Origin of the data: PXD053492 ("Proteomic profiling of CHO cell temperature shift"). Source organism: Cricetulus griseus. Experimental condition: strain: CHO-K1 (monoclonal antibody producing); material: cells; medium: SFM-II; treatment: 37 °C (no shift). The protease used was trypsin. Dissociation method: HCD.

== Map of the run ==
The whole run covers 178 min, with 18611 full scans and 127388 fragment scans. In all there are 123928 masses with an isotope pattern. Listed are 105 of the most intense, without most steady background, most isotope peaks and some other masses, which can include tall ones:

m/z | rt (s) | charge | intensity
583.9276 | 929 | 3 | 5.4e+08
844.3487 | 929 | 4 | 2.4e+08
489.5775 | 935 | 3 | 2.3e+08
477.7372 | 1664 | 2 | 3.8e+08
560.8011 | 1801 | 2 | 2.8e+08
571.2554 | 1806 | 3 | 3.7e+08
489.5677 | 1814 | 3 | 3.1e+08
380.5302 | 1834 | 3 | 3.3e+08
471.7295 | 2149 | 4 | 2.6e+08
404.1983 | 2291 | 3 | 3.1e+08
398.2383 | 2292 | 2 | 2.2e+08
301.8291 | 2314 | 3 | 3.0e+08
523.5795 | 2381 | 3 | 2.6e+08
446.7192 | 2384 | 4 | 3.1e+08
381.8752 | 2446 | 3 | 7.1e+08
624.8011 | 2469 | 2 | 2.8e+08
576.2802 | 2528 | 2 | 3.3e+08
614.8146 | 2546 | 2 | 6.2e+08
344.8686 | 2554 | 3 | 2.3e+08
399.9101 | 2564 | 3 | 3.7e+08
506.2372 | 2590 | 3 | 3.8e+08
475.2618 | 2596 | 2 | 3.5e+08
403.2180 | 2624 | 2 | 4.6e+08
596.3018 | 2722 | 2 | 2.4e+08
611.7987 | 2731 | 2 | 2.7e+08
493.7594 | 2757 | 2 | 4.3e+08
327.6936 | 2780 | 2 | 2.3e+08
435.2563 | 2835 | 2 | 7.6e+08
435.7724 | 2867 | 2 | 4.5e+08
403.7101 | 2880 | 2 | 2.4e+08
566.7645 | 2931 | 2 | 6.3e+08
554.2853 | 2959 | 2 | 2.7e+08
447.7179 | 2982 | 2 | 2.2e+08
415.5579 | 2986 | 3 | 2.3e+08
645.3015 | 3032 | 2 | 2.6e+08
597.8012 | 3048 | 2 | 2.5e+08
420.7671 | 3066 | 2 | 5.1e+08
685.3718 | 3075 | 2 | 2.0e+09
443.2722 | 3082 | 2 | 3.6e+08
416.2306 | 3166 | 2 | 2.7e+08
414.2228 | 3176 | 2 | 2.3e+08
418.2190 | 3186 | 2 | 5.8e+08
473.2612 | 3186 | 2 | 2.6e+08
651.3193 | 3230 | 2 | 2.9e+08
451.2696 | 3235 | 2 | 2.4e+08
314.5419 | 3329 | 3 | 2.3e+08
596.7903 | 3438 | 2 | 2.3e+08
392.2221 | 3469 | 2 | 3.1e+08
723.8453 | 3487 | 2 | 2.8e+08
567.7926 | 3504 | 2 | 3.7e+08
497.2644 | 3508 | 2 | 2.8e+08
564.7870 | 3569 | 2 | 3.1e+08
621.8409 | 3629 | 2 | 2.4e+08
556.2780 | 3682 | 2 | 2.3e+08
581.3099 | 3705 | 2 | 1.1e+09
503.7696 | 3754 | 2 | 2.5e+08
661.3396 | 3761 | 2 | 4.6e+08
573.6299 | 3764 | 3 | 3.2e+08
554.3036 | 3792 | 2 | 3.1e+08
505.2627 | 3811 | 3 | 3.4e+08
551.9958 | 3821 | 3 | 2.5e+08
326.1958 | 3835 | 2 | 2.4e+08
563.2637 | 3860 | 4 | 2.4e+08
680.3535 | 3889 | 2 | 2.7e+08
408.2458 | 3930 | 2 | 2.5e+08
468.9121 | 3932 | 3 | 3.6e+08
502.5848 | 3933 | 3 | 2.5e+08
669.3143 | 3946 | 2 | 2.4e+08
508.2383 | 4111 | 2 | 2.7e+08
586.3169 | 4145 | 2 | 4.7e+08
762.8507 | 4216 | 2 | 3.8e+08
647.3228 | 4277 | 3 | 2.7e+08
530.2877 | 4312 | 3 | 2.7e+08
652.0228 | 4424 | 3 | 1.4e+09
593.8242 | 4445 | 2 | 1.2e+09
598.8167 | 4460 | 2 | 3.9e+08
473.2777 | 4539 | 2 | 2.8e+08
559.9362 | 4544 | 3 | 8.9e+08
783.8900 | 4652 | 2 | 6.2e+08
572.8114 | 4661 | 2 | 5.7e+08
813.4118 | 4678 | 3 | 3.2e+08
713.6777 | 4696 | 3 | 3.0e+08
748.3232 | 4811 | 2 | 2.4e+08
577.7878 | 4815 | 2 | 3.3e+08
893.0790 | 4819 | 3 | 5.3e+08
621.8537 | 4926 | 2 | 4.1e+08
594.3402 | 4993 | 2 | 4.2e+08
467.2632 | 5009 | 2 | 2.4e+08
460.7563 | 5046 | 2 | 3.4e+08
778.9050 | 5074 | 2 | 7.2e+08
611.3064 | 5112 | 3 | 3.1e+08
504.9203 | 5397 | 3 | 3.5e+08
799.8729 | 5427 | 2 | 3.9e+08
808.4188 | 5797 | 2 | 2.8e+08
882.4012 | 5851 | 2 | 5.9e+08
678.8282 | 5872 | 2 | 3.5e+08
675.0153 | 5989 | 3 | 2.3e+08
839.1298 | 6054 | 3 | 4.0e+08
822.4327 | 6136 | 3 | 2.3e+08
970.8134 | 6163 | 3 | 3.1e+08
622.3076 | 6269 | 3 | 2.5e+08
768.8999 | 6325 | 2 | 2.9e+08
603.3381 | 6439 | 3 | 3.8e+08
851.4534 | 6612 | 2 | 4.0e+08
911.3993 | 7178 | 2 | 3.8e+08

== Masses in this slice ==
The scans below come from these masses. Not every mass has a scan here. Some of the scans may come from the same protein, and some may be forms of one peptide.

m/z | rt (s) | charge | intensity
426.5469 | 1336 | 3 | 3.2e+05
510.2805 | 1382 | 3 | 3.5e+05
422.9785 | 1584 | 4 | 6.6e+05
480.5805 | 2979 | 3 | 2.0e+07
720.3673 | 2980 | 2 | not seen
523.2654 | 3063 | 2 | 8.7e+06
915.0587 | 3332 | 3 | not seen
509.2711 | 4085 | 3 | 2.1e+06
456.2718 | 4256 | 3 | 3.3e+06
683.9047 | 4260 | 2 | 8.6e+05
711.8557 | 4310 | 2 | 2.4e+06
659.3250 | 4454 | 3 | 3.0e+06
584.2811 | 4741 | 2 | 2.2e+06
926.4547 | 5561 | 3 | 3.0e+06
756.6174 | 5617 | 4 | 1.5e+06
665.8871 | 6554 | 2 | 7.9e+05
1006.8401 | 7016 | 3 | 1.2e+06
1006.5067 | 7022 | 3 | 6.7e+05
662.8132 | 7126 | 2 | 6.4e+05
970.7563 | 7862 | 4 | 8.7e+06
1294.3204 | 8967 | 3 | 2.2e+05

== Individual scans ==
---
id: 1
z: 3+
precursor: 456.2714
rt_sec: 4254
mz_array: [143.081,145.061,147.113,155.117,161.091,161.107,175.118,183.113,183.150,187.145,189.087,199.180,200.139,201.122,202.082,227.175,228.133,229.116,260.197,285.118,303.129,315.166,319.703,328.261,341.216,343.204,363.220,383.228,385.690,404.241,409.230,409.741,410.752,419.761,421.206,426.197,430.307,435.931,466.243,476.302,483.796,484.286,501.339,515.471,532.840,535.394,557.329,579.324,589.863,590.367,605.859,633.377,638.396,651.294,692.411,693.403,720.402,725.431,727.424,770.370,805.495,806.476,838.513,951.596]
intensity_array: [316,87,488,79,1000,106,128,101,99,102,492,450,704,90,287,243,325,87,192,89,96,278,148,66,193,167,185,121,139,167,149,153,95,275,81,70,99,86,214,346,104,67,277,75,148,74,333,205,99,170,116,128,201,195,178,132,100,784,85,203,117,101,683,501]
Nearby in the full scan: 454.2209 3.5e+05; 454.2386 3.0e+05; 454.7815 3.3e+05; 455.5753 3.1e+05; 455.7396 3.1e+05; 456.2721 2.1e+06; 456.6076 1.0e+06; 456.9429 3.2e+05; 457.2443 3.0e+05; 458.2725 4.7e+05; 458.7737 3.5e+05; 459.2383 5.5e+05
Fragment annotation:
mz,ion
147.113,y1
260.197,y2
187.145,y3 2+
430.307,y4
501.339,y5
638.396,y6
319.703,y6 2+
725.431,y7
363.220,y7 2+
838.513,y8
419.761,y8 2+
951.596,y9
476.302,y9 2+
532.840,y10 2+
589.863,y11 2+
633.377,y12 2+
189.087,b2
303.129,b3
410.752,y8-H2O 2+
285.118,b3-H2O
161.091,a2
183.113,internal-LS-H2O
199.180,internal-LL-CO
200.139,internal-NL-CO
201.122,internal-LS
202.082,internal-SN
227.175,internal-LL
228.133,internal-NL
315.166,internal-SNL
341.216,internal-NLL
Peptide call: TSNLLLSHAGILK
Reliability: 99%

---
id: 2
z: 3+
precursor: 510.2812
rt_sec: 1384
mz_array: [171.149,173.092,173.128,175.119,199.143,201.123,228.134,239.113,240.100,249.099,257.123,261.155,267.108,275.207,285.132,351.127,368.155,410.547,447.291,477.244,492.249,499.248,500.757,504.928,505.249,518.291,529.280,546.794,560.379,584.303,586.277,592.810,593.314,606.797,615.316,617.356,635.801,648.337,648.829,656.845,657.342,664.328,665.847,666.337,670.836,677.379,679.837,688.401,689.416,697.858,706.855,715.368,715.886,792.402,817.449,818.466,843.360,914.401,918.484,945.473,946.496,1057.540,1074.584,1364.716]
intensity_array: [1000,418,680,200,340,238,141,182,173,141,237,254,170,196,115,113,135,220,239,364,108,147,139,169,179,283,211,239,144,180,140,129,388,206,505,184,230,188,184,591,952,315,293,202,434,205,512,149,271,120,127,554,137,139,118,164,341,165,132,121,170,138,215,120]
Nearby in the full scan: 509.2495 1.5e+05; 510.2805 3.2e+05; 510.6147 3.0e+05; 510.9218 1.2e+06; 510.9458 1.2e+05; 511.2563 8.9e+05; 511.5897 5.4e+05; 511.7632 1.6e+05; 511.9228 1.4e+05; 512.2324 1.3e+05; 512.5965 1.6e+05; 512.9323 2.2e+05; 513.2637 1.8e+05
Fragment annotation:
mz,ion
275.207,y2
447.291,y4
560.379,y5
689.416,y6
818.466,y7
1074.584,y9
665.847,y11 2+
199.143,b2
1057.540,y9-NH3
529.280,y9-NH3 2+
592.810,y10-H2O 2+
593.314,y10-NH3 2+
656.845,y11-H2O 2+
657.342,y11-NH3 2+
1364.716,b12-H2O
171.149,a2
Peptide call: VVQQQQEEIATKK
Reliability: 99%
Apparently also in the isolation window: TAEHFQEAVKENK, 3+, precursor 510.92. Ions: b2 173.092, y2 261.155, y4 518.291, y5 617.356, y6 688.401, b7 843.360, b8 914.401

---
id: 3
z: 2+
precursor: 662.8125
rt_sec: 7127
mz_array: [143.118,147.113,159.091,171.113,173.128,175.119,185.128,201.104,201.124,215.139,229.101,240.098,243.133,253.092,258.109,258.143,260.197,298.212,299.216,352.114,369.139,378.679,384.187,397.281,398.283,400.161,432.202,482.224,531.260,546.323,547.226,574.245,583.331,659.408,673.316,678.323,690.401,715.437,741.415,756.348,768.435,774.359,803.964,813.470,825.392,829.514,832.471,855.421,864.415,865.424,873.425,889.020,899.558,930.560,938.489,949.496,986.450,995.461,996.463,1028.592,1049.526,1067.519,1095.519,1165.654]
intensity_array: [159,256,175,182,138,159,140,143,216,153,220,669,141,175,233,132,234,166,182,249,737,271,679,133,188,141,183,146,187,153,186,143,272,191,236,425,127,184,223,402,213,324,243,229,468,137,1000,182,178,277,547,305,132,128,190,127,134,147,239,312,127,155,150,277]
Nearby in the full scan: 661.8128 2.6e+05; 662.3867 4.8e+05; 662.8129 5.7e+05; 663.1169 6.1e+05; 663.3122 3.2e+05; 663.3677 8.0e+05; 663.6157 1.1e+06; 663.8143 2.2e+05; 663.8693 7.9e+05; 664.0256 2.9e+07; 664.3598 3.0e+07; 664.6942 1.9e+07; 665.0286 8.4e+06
Fragment annotation:
mz,ion
384.187,y3
531.260,y4
678.323,y5
825.392,y6
1067.519,y8
258.109,b2
240.098,b2-H2O
369.139,b3-H2O
482.224,b4-H2O
400.161,internal-FHD
432.202,internal-FFH
547.226,internal-FFHD
Peptide call: EQELFFFHDL
Reliability: 99%

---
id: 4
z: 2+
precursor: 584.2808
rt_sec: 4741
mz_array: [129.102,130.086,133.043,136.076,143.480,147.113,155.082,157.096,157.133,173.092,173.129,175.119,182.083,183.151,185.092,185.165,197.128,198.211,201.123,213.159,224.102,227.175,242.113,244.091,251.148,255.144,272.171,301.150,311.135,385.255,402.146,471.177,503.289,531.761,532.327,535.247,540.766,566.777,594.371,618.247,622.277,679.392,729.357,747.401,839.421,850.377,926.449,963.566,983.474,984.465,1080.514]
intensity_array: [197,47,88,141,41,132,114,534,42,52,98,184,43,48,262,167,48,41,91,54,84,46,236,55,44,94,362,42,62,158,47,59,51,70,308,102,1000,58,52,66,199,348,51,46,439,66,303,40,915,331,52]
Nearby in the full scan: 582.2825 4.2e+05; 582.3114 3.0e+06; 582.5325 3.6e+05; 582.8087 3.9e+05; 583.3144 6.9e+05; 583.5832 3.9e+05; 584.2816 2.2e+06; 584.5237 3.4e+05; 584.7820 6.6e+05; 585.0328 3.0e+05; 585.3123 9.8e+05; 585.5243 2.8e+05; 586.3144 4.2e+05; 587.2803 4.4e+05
Fragment annotation:
mz,ion
175.119,y1
272.171,y2
385.255,y3
532.327,y4
679.392,y5
839.421,y6
926.449,y7
983.474,y8
540.766,y9 2+
185.092,b2
242.113,b3
255.144,y2-NH3
531.761,y9-H2O 2+
224.102,b3-H2O
311.135,b4-H2O
157.096,a2
155.082,internal-PG
402.146,internal-PGSC[+57.0215]
133.043,imm C(cam)
Peptide call: SPGSC[+57.0215]FFLPR
Reliability: 99%

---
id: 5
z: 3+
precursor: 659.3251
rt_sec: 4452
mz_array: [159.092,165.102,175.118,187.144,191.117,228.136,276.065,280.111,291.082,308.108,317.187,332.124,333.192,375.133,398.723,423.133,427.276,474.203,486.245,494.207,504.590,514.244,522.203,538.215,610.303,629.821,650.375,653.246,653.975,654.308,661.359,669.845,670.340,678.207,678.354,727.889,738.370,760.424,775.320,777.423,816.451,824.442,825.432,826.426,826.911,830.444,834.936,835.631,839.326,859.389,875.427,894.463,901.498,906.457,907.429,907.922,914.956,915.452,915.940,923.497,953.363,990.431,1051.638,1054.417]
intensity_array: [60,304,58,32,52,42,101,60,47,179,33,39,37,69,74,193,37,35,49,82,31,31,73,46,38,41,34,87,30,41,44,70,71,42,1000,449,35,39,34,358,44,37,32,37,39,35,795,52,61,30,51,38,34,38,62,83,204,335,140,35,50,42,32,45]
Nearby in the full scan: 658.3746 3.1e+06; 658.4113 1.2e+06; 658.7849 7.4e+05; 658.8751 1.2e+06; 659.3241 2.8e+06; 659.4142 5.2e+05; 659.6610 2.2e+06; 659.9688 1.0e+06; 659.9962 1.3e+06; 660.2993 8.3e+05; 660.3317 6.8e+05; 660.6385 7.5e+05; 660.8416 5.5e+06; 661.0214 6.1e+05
Fragment annotation:
mz,ion
175.118,y1
816.451,y7
629.821,y11 2+
678.354,y12 2+
727.889,y13 2+
777.423,y14 2+
834.936,y15 2+
914.956,y16 2+
610.303,y16 3+
308.108,b2
423.133,b3
522.203,b4
669.845,y12-NH3 2+
826.426,y15-NH3 2+
514.244,b9-H2O 2+
280.111,a2
494.207,a4
228.136,internal-NL
276.065,internal-C[+57.0215]D
375.133,internal-C[+57.0215]DV
474.203,internal-C[+57.0215]DVV
915.452,y16 2+ isotope
Peptide call: FC[+57.0215]DVVPGRNDTAENLLR
Reliability: 99%

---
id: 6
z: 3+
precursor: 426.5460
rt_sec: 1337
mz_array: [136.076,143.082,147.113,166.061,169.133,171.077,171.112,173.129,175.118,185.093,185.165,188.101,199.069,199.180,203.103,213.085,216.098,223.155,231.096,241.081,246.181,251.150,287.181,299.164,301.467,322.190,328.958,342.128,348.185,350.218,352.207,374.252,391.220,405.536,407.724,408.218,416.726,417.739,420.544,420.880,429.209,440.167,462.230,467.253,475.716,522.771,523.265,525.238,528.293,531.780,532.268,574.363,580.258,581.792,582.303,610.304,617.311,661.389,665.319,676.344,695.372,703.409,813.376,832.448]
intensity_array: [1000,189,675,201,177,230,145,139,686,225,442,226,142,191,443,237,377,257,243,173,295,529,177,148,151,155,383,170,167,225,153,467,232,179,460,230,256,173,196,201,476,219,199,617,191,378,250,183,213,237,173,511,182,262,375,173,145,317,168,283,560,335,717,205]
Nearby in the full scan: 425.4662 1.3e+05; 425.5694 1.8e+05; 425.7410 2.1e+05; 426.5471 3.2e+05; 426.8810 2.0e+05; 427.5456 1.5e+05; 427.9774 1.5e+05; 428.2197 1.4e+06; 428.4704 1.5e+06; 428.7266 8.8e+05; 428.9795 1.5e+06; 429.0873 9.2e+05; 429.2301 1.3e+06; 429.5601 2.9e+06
Fragment annotation:
mz,ion
175.118,y1
374.252,y3
574.363,y5
703.409,y6
352.207,y6 2+
832.448,y7
416.726,y7 2+
467.253,y8 2+
531.780,y9 2+
582.303,y10 2+
216.098,b2
407.724,y7-H2O 2+
408.218,y7-NH3 2+
522.771,y9-H2O 2+
523.265,y9-NH3 2+
199.069,b2-NH3
188.101,a2
420.544,parent-H2O 3+
420.880,parent-NH3 3+
Peptide call: NTETEESLAKR
Reliability: 99%

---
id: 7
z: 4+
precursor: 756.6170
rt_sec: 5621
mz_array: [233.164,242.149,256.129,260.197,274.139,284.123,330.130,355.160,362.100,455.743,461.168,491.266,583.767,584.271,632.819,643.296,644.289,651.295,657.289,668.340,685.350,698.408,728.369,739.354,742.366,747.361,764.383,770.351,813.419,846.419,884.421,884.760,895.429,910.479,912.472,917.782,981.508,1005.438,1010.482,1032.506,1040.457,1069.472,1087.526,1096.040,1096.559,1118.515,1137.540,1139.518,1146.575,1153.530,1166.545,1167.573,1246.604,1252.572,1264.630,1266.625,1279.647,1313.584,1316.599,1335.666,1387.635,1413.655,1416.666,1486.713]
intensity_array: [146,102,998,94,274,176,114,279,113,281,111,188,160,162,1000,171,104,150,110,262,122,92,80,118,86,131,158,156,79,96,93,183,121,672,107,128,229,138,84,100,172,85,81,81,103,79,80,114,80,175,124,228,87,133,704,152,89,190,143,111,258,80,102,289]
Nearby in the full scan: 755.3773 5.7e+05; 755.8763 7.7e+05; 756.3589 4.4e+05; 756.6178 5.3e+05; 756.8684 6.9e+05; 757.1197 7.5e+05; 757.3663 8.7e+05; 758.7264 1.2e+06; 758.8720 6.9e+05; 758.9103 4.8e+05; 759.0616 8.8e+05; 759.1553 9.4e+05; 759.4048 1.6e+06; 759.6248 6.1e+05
Fragment annotation:
mz,ion
260.197,y2
698.408,y6
813.419,y7
910.479,y8
455.743,y8 2+
981.508,y9
491.266,y9 2+
1167.573,y11
1264.630,y12
632.819,y12 2+
1335.666,y13
668.340,y13 2+
1096.040,y20 2+
884.421,y24 3+
274.139,b3
1246.604,y12-H2O
1087.526,y20-NH3 2+
1416.666,y26-NH3 2+
256.129,b3-H2O
284.123,internal-PGE
330.130,internal-VDD
355.160,internal-APGE
362.100,internal-DDM
461.168,internal-VDDM
884.760,y24 3+ isotope
Peptide call: SSVVDDMVQSNHILYAPGEAPDHCVVIK
Reliability: 90%

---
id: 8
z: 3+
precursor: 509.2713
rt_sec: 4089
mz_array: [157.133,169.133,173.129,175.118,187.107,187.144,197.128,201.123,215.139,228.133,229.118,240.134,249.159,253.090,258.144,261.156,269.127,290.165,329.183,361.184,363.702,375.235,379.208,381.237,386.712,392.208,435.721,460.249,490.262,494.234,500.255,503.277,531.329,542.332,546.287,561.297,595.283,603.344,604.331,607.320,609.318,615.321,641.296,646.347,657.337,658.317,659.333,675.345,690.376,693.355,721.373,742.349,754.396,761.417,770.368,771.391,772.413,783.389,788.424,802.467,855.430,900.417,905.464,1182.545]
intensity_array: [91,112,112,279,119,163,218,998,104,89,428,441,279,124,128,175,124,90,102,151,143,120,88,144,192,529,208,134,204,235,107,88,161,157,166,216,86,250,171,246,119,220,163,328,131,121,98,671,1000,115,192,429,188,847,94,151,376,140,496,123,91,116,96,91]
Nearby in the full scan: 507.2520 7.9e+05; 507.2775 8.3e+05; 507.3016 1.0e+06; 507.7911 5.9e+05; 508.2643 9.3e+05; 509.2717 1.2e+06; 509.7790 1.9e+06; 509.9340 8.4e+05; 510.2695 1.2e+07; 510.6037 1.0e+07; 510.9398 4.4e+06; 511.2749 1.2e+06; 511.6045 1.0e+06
Fragment annotation:
mz,ion
261.156,y2
503.277,y4
604.331,y5
772.413,y7
386.712,y7 2+
460.249,y8 2+
229.118,b2
494.234,b4
607.320,b5
754.396,b6
329.183,y6-H2O 2+
905.464,b8-NH3
201.123,a2
379.208,internal-HQL
Peptide call: IDHQLFPATLENK
Reliability: 99%

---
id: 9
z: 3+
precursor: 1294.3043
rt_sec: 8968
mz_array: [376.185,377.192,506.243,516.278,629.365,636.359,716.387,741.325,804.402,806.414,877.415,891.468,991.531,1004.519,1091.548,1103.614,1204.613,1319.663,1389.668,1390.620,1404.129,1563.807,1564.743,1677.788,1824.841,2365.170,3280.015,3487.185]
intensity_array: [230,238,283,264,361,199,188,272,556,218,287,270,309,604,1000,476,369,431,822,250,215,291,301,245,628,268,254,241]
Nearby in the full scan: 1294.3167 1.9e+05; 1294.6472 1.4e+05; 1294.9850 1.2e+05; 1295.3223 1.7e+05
Fragment annotation:
mz,ion
377.192,y3
506.243,y4
804.402,y7
1004.519,y9
1091.548,y10
1319.663,y12
1677.788,y15
1824.841,y16
1389.668,y25 2+
376.185,b3
806.414,b7
1103.614,b10
516.278,internal-PFSAL
629.365,internal-PFSALL
Peptide call: EVFVPFSALLPMVSPN[+0.9840]DLVFDGWDISSLNLAEAMR
Reliability: 85%

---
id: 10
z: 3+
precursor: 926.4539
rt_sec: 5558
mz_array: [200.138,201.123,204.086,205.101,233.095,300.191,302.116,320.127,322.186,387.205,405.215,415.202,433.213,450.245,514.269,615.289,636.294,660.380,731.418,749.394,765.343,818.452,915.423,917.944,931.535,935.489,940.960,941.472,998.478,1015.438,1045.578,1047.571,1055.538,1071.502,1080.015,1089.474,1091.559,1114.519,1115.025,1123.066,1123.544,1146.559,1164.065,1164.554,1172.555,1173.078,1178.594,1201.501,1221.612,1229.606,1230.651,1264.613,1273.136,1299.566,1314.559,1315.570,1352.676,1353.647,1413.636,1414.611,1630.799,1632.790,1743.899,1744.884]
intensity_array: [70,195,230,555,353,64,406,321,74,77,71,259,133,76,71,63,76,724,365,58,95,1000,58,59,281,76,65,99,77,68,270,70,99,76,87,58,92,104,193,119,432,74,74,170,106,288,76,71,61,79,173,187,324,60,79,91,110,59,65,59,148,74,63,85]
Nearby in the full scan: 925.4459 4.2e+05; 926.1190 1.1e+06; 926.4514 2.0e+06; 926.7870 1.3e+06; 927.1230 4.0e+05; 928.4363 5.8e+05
Fragment annotation:
mz,ion
322.186,y2
450.245,y3
660.380,y5
731.418,y6
818.452,y7
931.535,y8
1045.578,y9
1230.651,y11
1630.799,y15
1743.899,y16
940.960,y17 2+
998.478,y18 2+
1080.015,y19 2+
1123.544,y20 2+
1173.078,y21 2+
1229.606,y22 2+
1273.136,y23 2+
233.095,b2
320.127,b3
433.213,b4
1164.554,b22 2+
1071.502,y19-NH3 2+
1114.519,y20-H2O 2+
1115.025,y20-NH3 2+
1164.065,y21-H2O 2+
1264.613,y23-NH3 2+
302.116,b3-H2O
415.202,b4-H2O
514.269,b5-H2O
765.343,b14-H2O 2+
1015.438,b19-NH3 2+
205.101,a2
405.215,a4
201.123,internal-SI
300.191,internal-SIV
Peptide call: TMSIVSYN[+0.9840]HLGNNDGQNLSAPLQFR
Reliability: 35%
Alternatives: TMSIVSYNHLGN[+0.9840]NDGQNLSAPLQFR (confidence 25%); TMSIVSYNHLGNN[+0.9840]DGQNLSAPLQFR (confidence 25%)
Positional isomers that this scan does not fully resolve.

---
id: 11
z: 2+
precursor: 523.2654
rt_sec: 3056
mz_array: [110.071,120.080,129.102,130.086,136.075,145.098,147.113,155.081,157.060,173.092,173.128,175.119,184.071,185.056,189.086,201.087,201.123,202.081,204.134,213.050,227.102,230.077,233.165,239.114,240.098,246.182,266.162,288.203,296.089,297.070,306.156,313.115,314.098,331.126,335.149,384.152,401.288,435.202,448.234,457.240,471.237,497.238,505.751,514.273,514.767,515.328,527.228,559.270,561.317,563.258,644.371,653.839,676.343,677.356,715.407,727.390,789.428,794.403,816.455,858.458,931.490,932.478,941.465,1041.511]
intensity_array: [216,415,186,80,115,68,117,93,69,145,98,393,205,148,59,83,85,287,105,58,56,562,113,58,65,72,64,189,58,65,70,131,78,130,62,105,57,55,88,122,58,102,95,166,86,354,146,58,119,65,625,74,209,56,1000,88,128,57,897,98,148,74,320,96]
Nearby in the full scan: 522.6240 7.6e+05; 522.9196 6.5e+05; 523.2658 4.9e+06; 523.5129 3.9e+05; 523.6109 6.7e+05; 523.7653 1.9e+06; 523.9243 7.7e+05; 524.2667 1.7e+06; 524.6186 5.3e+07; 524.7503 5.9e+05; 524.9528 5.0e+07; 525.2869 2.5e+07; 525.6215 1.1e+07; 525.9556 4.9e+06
Fragment annotation:
mz,ion
175.119,y1
288.203,y2
401.288,y3
515.328,y4
644.371,y5
715.407,y6
816.455,y7
931.490,y8
230.077,b2
331.126,b3
457.240,y8-H2O 2+
213.050,b2-NH3
313.115,b3-H2O
314.098,b3-NH3
384.152,b4-H2O
202.081,a2
145.098,internal-TA-CO
155.081,internal-TA-H2O
173.092,internal-TA
201.087,internal-AE
Peptide call: NDTAENLLR
Reliability: 99%

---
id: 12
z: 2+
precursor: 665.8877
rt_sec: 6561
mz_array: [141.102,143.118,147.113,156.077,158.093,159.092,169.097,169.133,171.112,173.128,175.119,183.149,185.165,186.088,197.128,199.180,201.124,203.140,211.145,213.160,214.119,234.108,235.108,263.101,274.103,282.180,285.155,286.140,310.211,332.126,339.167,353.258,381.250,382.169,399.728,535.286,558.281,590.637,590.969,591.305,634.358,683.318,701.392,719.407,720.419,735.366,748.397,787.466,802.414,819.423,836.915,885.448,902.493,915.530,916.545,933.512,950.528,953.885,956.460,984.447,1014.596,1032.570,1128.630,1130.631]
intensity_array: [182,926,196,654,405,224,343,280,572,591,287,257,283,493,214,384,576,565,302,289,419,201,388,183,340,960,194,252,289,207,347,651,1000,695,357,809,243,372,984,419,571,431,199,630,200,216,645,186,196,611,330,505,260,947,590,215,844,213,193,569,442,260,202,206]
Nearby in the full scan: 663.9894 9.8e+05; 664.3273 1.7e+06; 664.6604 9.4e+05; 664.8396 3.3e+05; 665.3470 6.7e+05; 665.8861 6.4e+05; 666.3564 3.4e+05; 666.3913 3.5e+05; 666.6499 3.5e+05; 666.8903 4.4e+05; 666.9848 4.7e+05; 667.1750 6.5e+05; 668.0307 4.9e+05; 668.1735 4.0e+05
Fragment annotation:
mz,ion
203.140,y2
950.528,y10
169.097,b2
282.180,b3
381.250,b4
719.407,b8
915.530,b10
1014.596,b11
1128.630,b12
933.512,y10-NH3
1032.570,y11-NH3
701.392,b8-H2O
141.102,a2
285.155,internal-VNA
310.211,internal-PLV
339.167,internal-PPGS
535.286,internal-PPGSPV
Peptide call: APLVPPGSPVVNAL
Reliability: 99%

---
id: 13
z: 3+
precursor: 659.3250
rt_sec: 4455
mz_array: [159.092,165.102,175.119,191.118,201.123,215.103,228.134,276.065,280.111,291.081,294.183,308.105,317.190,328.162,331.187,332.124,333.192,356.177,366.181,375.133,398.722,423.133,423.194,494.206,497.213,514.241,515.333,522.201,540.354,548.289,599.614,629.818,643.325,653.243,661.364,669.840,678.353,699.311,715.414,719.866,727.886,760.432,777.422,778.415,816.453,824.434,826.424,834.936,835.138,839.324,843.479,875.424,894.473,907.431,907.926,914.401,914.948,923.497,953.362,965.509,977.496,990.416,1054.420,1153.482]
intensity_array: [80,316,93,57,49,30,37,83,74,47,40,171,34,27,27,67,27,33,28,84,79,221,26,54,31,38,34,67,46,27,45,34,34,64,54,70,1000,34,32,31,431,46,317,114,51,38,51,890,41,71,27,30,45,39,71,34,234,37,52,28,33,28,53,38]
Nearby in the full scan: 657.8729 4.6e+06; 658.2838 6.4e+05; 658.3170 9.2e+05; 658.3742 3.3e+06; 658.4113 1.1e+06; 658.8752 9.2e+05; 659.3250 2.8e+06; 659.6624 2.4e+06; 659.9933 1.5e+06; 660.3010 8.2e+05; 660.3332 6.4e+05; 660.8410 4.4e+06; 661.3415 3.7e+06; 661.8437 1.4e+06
Same precursor as scan 5 and at about the same time. Shared peaks include scan 5's b4, y1, y7, y12 2+, y13 2+, y14 2+, y15 2+ and y16 2+.
Fragment annotation:
mz,ion
175.119,y1
515.333,y4
715.414,y6
816.453,y7
678.353,y12 2+
727.886,y13 2+
777.422,y14 2+
834.936,y15 2+
914.948,y16 2+
308.105,b2
423.133,b3
522.201,b4
669.840,y12-NH3 2+
826.424,y15-NH3 2+
514.241,b9-H2O 2+
280.111,a2
494.206,a4
215.103,internal-DV
228.134,internal-NL
276.065,internal-C[+57.0215]D
375.133,internal-C[+57.0215]DV
Peptide call: FC[+57.0215]DVVPGRNDTAENLLR
Reliability: 99%

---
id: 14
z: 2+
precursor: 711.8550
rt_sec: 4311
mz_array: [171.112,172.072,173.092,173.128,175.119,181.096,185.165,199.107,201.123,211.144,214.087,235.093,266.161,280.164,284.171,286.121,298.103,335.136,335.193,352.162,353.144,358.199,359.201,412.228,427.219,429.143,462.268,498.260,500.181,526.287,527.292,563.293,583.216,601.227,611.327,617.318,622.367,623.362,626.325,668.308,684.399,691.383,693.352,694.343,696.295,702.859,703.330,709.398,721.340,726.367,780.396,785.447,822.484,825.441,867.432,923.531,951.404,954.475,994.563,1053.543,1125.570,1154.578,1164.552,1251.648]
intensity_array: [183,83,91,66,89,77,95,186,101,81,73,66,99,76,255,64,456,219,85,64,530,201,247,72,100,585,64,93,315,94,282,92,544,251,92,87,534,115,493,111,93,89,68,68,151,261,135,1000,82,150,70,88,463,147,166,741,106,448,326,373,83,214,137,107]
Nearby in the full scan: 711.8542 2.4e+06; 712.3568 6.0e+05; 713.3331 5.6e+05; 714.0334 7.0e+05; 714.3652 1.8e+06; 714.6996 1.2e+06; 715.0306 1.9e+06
Fragment annotation:
mz,ion
284.171,y2
412.228,y3
622.367,y5
709.398,y6
822.484,y7
923.531,y8
462.268,y8 2+
994.563,y9
298.103,b3
429.143,b4
500.181,b5
601.227,b6
266.161,y2-H2O
691.383,y6-H2O
583.216,b6-H2O
696.295,b7-H2O
173.092,internal-AT
173.128,internal-IS-CO
201.123,internal-IS
211.144,internal-PL
Peptide call: [-17.0265]-QGEMATISPLQHK
Reliability: 99%

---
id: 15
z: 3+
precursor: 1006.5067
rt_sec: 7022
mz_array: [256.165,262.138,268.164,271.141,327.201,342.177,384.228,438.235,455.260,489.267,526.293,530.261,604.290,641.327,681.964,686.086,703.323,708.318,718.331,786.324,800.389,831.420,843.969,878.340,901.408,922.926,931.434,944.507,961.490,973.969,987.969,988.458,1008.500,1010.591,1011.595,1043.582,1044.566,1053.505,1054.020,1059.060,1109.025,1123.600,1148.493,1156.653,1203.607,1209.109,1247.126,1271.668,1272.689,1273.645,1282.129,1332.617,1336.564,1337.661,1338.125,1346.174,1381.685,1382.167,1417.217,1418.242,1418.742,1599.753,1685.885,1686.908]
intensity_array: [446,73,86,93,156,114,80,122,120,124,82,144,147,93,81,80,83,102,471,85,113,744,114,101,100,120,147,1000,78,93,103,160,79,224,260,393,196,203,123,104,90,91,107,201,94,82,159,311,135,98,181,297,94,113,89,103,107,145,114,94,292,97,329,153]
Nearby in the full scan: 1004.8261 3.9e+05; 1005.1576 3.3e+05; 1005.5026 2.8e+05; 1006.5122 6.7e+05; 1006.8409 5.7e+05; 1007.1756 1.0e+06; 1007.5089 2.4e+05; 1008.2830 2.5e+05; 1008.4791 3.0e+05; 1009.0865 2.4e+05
Fragment annotation:
mz,ion
262.138,y2
489.267,y4
604.290,y5
718.331,y6
831.420,y7
944.507,y8
1043.582,y9
1156.653,y10
1271.668,y11
1418.742,y12
1685.885,y15
1059.060,y19 2+
1123.600,y20 2+
1282.129,y23 2+
1346.174,y24 2+
1381.685,y25 2+
1417.217,y26 2+
256.165,b3
327.201,b4
455.260,b5
526.293,b6
641.327,b7
901.408,b9
988.458,b10
1332.617,b13
1599.753,b16
800.389,b16 2+
931.434,b18 2+
987.969,b19 2+
1273.645,y23-NH3 2+
1337.661,y24-NH3 2+
438.235,b5-NH3
922.926,b18-NH3 2+
268.164,internal-PGL
271.141,internal-AAQ
342.177,internal-AAAQ
530.261,internal-PGLFD
Peptide call: LAAAQADMESSKEPGLFDLVIINDNLDK
Reliability: 99%

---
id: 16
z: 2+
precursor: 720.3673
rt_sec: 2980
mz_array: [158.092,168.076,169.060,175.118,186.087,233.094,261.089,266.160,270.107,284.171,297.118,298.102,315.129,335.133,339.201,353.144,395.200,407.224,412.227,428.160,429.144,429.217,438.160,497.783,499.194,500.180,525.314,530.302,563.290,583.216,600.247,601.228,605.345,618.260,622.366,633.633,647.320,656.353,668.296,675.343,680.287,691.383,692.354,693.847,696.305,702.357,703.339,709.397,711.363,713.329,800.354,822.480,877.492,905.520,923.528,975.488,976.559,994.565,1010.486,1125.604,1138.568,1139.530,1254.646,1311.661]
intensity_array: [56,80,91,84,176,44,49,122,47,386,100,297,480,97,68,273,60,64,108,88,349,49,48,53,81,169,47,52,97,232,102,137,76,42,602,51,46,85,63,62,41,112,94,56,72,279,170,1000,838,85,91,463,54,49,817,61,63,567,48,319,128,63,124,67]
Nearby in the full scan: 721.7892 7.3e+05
Compared with scan 14, this peptide measures about 17.02 Da heavier. Recurring here: that scan's y2, y3, y5, y6, y7, y8 and y9. Shifted by that mass: that scan's b3 to 315.129.
Fragment annotation:
mz,ion
284.171,y2
412.227,y3
525.314,y4
622.366,y5
709.397,y6
822.480,y7
923.528,y8
994.565,y9
497.783,y9 2+
1125.604,y10
1254.646,y11
1311.661,y12
186.087,b2
315.129,b3
647.320,b12 2+
266.160,y2-H2O
395.200,y3-NH3
605.345,y5-NH3
691.383,y6-H2O
905.520,y8-H2O
976.559,y9-H2O
168.076,b2-H2O
169.060,b2-NH3
297.118,b3-H2O
298.102,b3-NH3
428.160,b4-H2O
429.144,b4-NH3
499.194,b5-H2O
500.180,b5-NH3
600.247,b6-H2O
601.228,b6-NH3
713.329,b7-H2O
800.354,b8-H2O
1010.486,b10-H2O
1139.530,b11-NH3
158.092,a2
711.363,parent-H2O 2+
233.094,internal-EM-CO
261.089,internal-EM
339.201,internal-PLQ
Peptide call: QGEMATISPLQHK
Reliability: 99%

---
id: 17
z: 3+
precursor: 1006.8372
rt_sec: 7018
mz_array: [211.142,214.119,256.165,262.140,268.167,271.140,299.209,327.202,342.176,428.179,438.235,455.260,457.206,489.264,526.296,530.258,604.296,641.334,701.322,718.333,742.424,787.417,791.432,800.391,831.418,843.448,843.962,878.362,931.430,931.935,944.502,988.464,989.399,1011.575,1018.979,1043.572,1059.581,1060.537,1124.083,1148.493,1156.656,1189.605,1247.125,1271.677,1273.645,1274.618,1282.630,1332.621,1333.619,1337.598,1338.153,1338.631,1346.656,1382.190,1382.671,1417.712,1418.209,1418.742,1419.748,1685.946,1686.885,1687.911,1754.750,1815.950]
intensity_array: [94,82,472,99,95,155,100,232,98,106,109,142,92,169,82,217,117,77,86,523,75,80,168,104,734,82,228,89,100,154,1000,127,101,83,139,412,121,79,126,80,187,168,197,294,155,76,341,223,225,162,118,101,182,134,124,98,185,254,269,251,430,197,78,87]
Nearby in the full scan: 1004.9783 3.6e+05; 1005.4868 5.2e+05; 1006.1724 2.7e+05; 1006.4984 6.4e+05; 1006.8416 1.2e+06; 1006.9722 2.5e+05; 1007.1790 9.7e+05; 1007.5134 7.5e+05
Fragment annotation: -
Peptide call: unknown

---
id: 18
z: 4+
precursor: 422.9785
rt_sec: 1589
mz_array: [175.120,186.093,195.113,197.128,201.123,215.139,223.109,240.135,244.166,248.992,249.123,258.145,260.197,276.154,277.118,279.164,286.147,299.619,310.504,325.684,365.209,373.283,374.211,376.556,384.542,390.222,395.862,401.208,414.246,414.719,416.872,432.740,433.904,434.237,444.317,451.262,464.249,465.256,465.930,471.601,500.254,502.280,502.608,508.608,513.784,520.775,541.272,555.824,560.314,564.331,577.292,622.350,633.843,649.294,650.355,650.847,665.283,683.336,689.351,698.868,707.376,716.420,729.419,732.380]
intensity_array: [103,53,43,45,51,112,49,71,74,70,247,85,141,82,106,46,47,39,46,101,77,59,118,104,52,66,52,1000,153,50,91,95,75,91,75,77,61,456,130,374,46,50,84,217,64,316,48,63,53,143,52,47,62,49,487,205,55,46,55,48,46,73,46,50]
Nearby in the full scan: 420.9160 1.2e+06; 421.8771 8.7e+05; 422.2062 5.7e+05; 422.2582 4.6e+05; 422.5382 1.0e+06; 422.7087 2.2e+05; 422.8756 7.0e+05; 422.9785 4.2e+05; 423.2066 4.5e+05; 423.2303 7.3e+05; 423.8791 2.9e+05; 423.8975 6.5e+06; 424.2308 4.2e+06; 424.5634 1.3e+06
Fragment annotation:
mz,ion
276.154,y2
729.419,y6
365.209,y6 2+
564.331,y9 2+
376.556,y9 3+
650.355,y11 2+
433.904,y11 3+
471.601,y12 3+
277.118,b2
707.376,b12 2+
258.145,y2-H2O
555.824,y9-NH3 2+
633.843,b11-H2O 2+
698.868,b12-NH3 2+
249.123,a2
434.237,y11 3+ isotope
Peptide call: FELGDNRKPVKEEK
Reliability: 45%

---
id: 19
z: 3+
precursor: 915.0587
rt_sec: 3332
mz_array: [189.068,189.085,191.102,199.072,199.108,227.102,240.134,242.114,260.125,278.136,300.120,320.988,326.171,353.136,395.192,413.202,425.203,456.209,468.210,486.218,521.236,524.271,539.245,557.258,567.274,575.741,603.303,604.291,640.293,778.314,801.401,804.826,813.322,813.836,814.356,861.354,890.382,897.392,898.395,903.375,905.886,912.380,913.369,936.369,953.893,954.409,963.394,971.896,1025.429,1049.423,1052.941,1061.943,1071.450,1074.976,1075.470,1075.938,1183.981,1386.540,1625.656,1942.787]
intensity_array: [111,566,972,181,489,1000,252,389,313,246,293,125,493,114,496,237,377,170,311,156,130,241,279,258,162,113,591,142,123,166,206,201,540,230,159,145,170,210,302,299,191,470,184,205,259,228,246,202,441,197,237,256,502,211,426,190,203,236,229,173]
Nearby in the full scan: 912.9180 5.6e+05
Fragment annotation:
mz,ion
191.102,y2
278.136,y3
603.303,y6
801.401,y8
486.218,b5
557.258,b6
936.369,b19 2+
1942.787,b20
971.896,b20 2+
1183.981,b24 2+
260.125,y3-H2O
199.072,b2-H2O
300.120,b3-H2O
468.210,b5-H2O
539.245,b6-H2O
640.293,b7-H2O
813.322,b9-NH3
963.394,b20-NH3 2+
1061.943,b22-H2O 2+
189.085,a2
240.134,internal-PAA
326.171,internal-PEV
413.202,internal-PEVS
425.203,internal-PTPE
456.209,internal-PAATN[+0.9840]
524.271,internal-PTPEV
Peptide call: ESTPAATN[+0.9840]GC[+57.0215]TGDANGHTQAPTPEVSTA
Reliability: 45%
Alternatives: ESTPAATNGC[+57.0215]TGDAN[+0.9840]GHTQAPTPEVSTA (confidence 35%)
Positional isomers that this scan does not fully resolve.

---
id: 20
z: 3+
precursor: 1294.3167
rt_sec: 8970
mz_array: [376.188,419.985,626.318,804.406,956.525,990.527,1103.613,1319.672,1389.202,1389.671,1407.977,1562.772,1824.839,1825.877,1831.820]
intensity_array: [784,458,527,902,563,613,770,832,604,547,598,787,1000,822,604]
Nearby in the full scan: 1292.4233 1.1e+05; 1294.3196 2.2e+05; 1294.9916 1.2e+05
Fragment annotation:
mz,ion
804.406,y7
1319.672,y12
1562.772,y14
1824.839,y16
376.188,b3
990.527,b9
1103.613,b10
Peptide call: EVFVPFSALLPMVSPNDLVFDGWDISSLNLAEAMR via the M+1 peak
Reliability: 55%
Alternatives: EVFVPFSALLPMVSPN[+0.9840]DLVFDGWDISSLNLAEAMR (confidence 5%)
The extra dalton could be deamidation or an isotope peak.

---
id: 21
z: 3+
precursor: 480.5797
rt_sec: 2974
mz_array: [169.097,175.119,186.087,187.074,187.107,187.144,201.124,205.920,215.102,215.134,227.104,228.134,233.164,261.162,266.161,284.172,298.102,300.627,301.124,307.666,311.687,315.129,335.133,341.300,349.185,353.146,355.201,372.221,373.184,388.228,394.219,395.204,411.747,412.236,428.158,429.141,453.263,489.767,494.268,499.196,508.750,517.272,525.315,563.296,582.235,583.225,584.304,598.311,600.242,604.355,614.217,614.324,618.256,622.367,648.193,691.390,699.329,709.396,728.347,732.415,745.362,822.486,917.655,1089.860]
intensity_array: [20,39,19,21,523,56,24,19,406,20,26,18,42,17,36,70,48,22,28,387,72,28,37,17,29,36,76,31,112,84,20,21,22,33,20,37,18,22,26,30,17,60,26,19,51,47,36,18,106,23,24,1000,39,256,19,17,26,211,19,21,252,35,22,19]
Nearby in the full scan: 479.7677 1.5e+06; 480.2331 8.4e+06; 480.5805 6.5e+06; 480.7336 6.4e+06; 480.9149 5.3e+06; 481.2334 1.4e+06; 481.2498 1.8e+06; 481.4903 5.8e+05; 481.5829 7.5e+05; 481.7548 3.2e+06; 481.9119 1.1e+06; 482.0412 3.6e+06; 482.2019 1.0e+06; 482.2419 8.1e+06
The same neutral mass as scan 16, in a different charge state and at about the same time. Recurring here: that scan's b2, b3, y2, y3, y4, y5, y6 and y7.
Fragment annotation:
mz,ion
284.172,y2
412.236,y3
525.315,y4
622.367,y5
311.687,y5 2+
709.396,y6
355.201,y6 2+
822.486,y7
411.747,y7 2+
186.087,b2
315.129,b3
618.256,b6
266.161,y2-H2O
394.219,y3-H2O
395.204,y3-NH3
691.390,y6-H2O
453.263,y8-H2O 2+
298.102,b3-NH3
428.158,b4-H2O
429.141,b4-NH3
499.196,b5-H2O
600.242,b6-H2O
Peptide call: QGEMATISPLQHK
Reliability: 99%
Apparently also in the isolation window: DVMPEVNR, 2+, precursor 480.23. Ions: y1 175.119, b2 215.102, y3 388.228, y4 517.272, y5 614.324, y6 745.362

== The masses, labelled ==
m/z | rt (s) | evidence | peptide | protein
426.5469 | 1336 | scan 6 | NTETEESLAKR | Guanylate kinase (G3HHM7)
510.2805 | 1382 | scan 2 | VVQQQQEEIATKK | Integrator complex subunit 4 (A0A8C2MEJ2)
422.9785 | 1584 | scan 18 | FELGDNRKPVKEEK (only a guess) | Cyclin-dependent kinase 11B (A0A9J7F985), if the peptide is right
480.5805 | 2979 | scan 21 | QGEMATISPLQHK | Isyna1
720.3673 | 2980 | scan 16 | QGEMATISPLQHK | Isyna1
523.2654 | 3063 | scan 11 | NDTAENLLR | Isyna1
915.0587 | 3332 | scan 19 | ESTPAATN[+0.9840]GC[+57.0215]TGDANGHTQAPTPEVSTA (only a guess) | Isyna1, if the peptide is right
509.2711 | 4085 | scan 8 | IDHQLFPATLENK | Tars3
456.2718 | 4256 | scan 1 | TSNLLLSHAGILK | Cyclin-dependent kinase 11B (A0A9J7F985)
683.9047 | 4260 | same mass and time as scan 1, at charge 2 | TSNLLLSHAGILK | Cyclin-dependent kinase 11B (A0A9J7F985)
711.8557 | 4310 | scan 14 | [-17.0265]-QGEMATISPLQHK | Isyna1
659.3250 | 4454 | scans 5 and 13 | FC[+57.0215]DVVPGRNDTAENLLR | Isyna1
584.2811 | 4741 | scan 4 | SPGSC[+57.0215]FFLPR | Tars3
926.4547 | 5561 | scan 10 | TMSIVSYN[+0.9840]HLGNNDGQNLSAPLQFR (site uncertain) | Isyna1
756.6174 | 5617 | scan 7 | SSVVDDMVQSNHILYAPGEAPDHCVVIK | Isyna1
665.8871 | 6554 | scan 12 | APLVPPGSPVVNAL | Isyna1
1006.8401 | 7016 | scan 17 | no label | -
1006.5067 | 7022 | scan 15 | LAAAQADMESSKEPGLFDLVIINDNLDK | Guanylate kinase (G3HHM7)
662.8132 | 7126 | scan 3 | EQELFFFHDL | Tars3
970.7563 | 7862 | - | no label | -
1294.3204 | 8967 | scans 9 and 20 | EVFVPFSALLPMVSPN[+0.9840]DLVFDGWDISSLNLAEAMR | Isyna1

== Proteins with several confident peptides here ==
- Scans 3, 4 and 8: 3 peptides of threonine--tRNA ligase (Tars3, A0A8C2MPQ3). These scans cover residues 133-145 and 397-416 of its 791 residues.
- Scans 5, 7, 9, 10, 11, 12, 13, 14, 16 and 21: 7 peptides of Inositol-3-phosphate synthase 1 (Isyna1, A0A061IMX3). These scans cover residues 118-152, 234-250, 326-350, 357-384, 466-479 and 517-529 of its 558 residues. Scans 19 and 20 may belong here too.
- Scans 6 and 15: 2 peptides of Guanylate kinase (I79_010131, G3HHM7). These scans cover residues 124-162 of its 210 residues.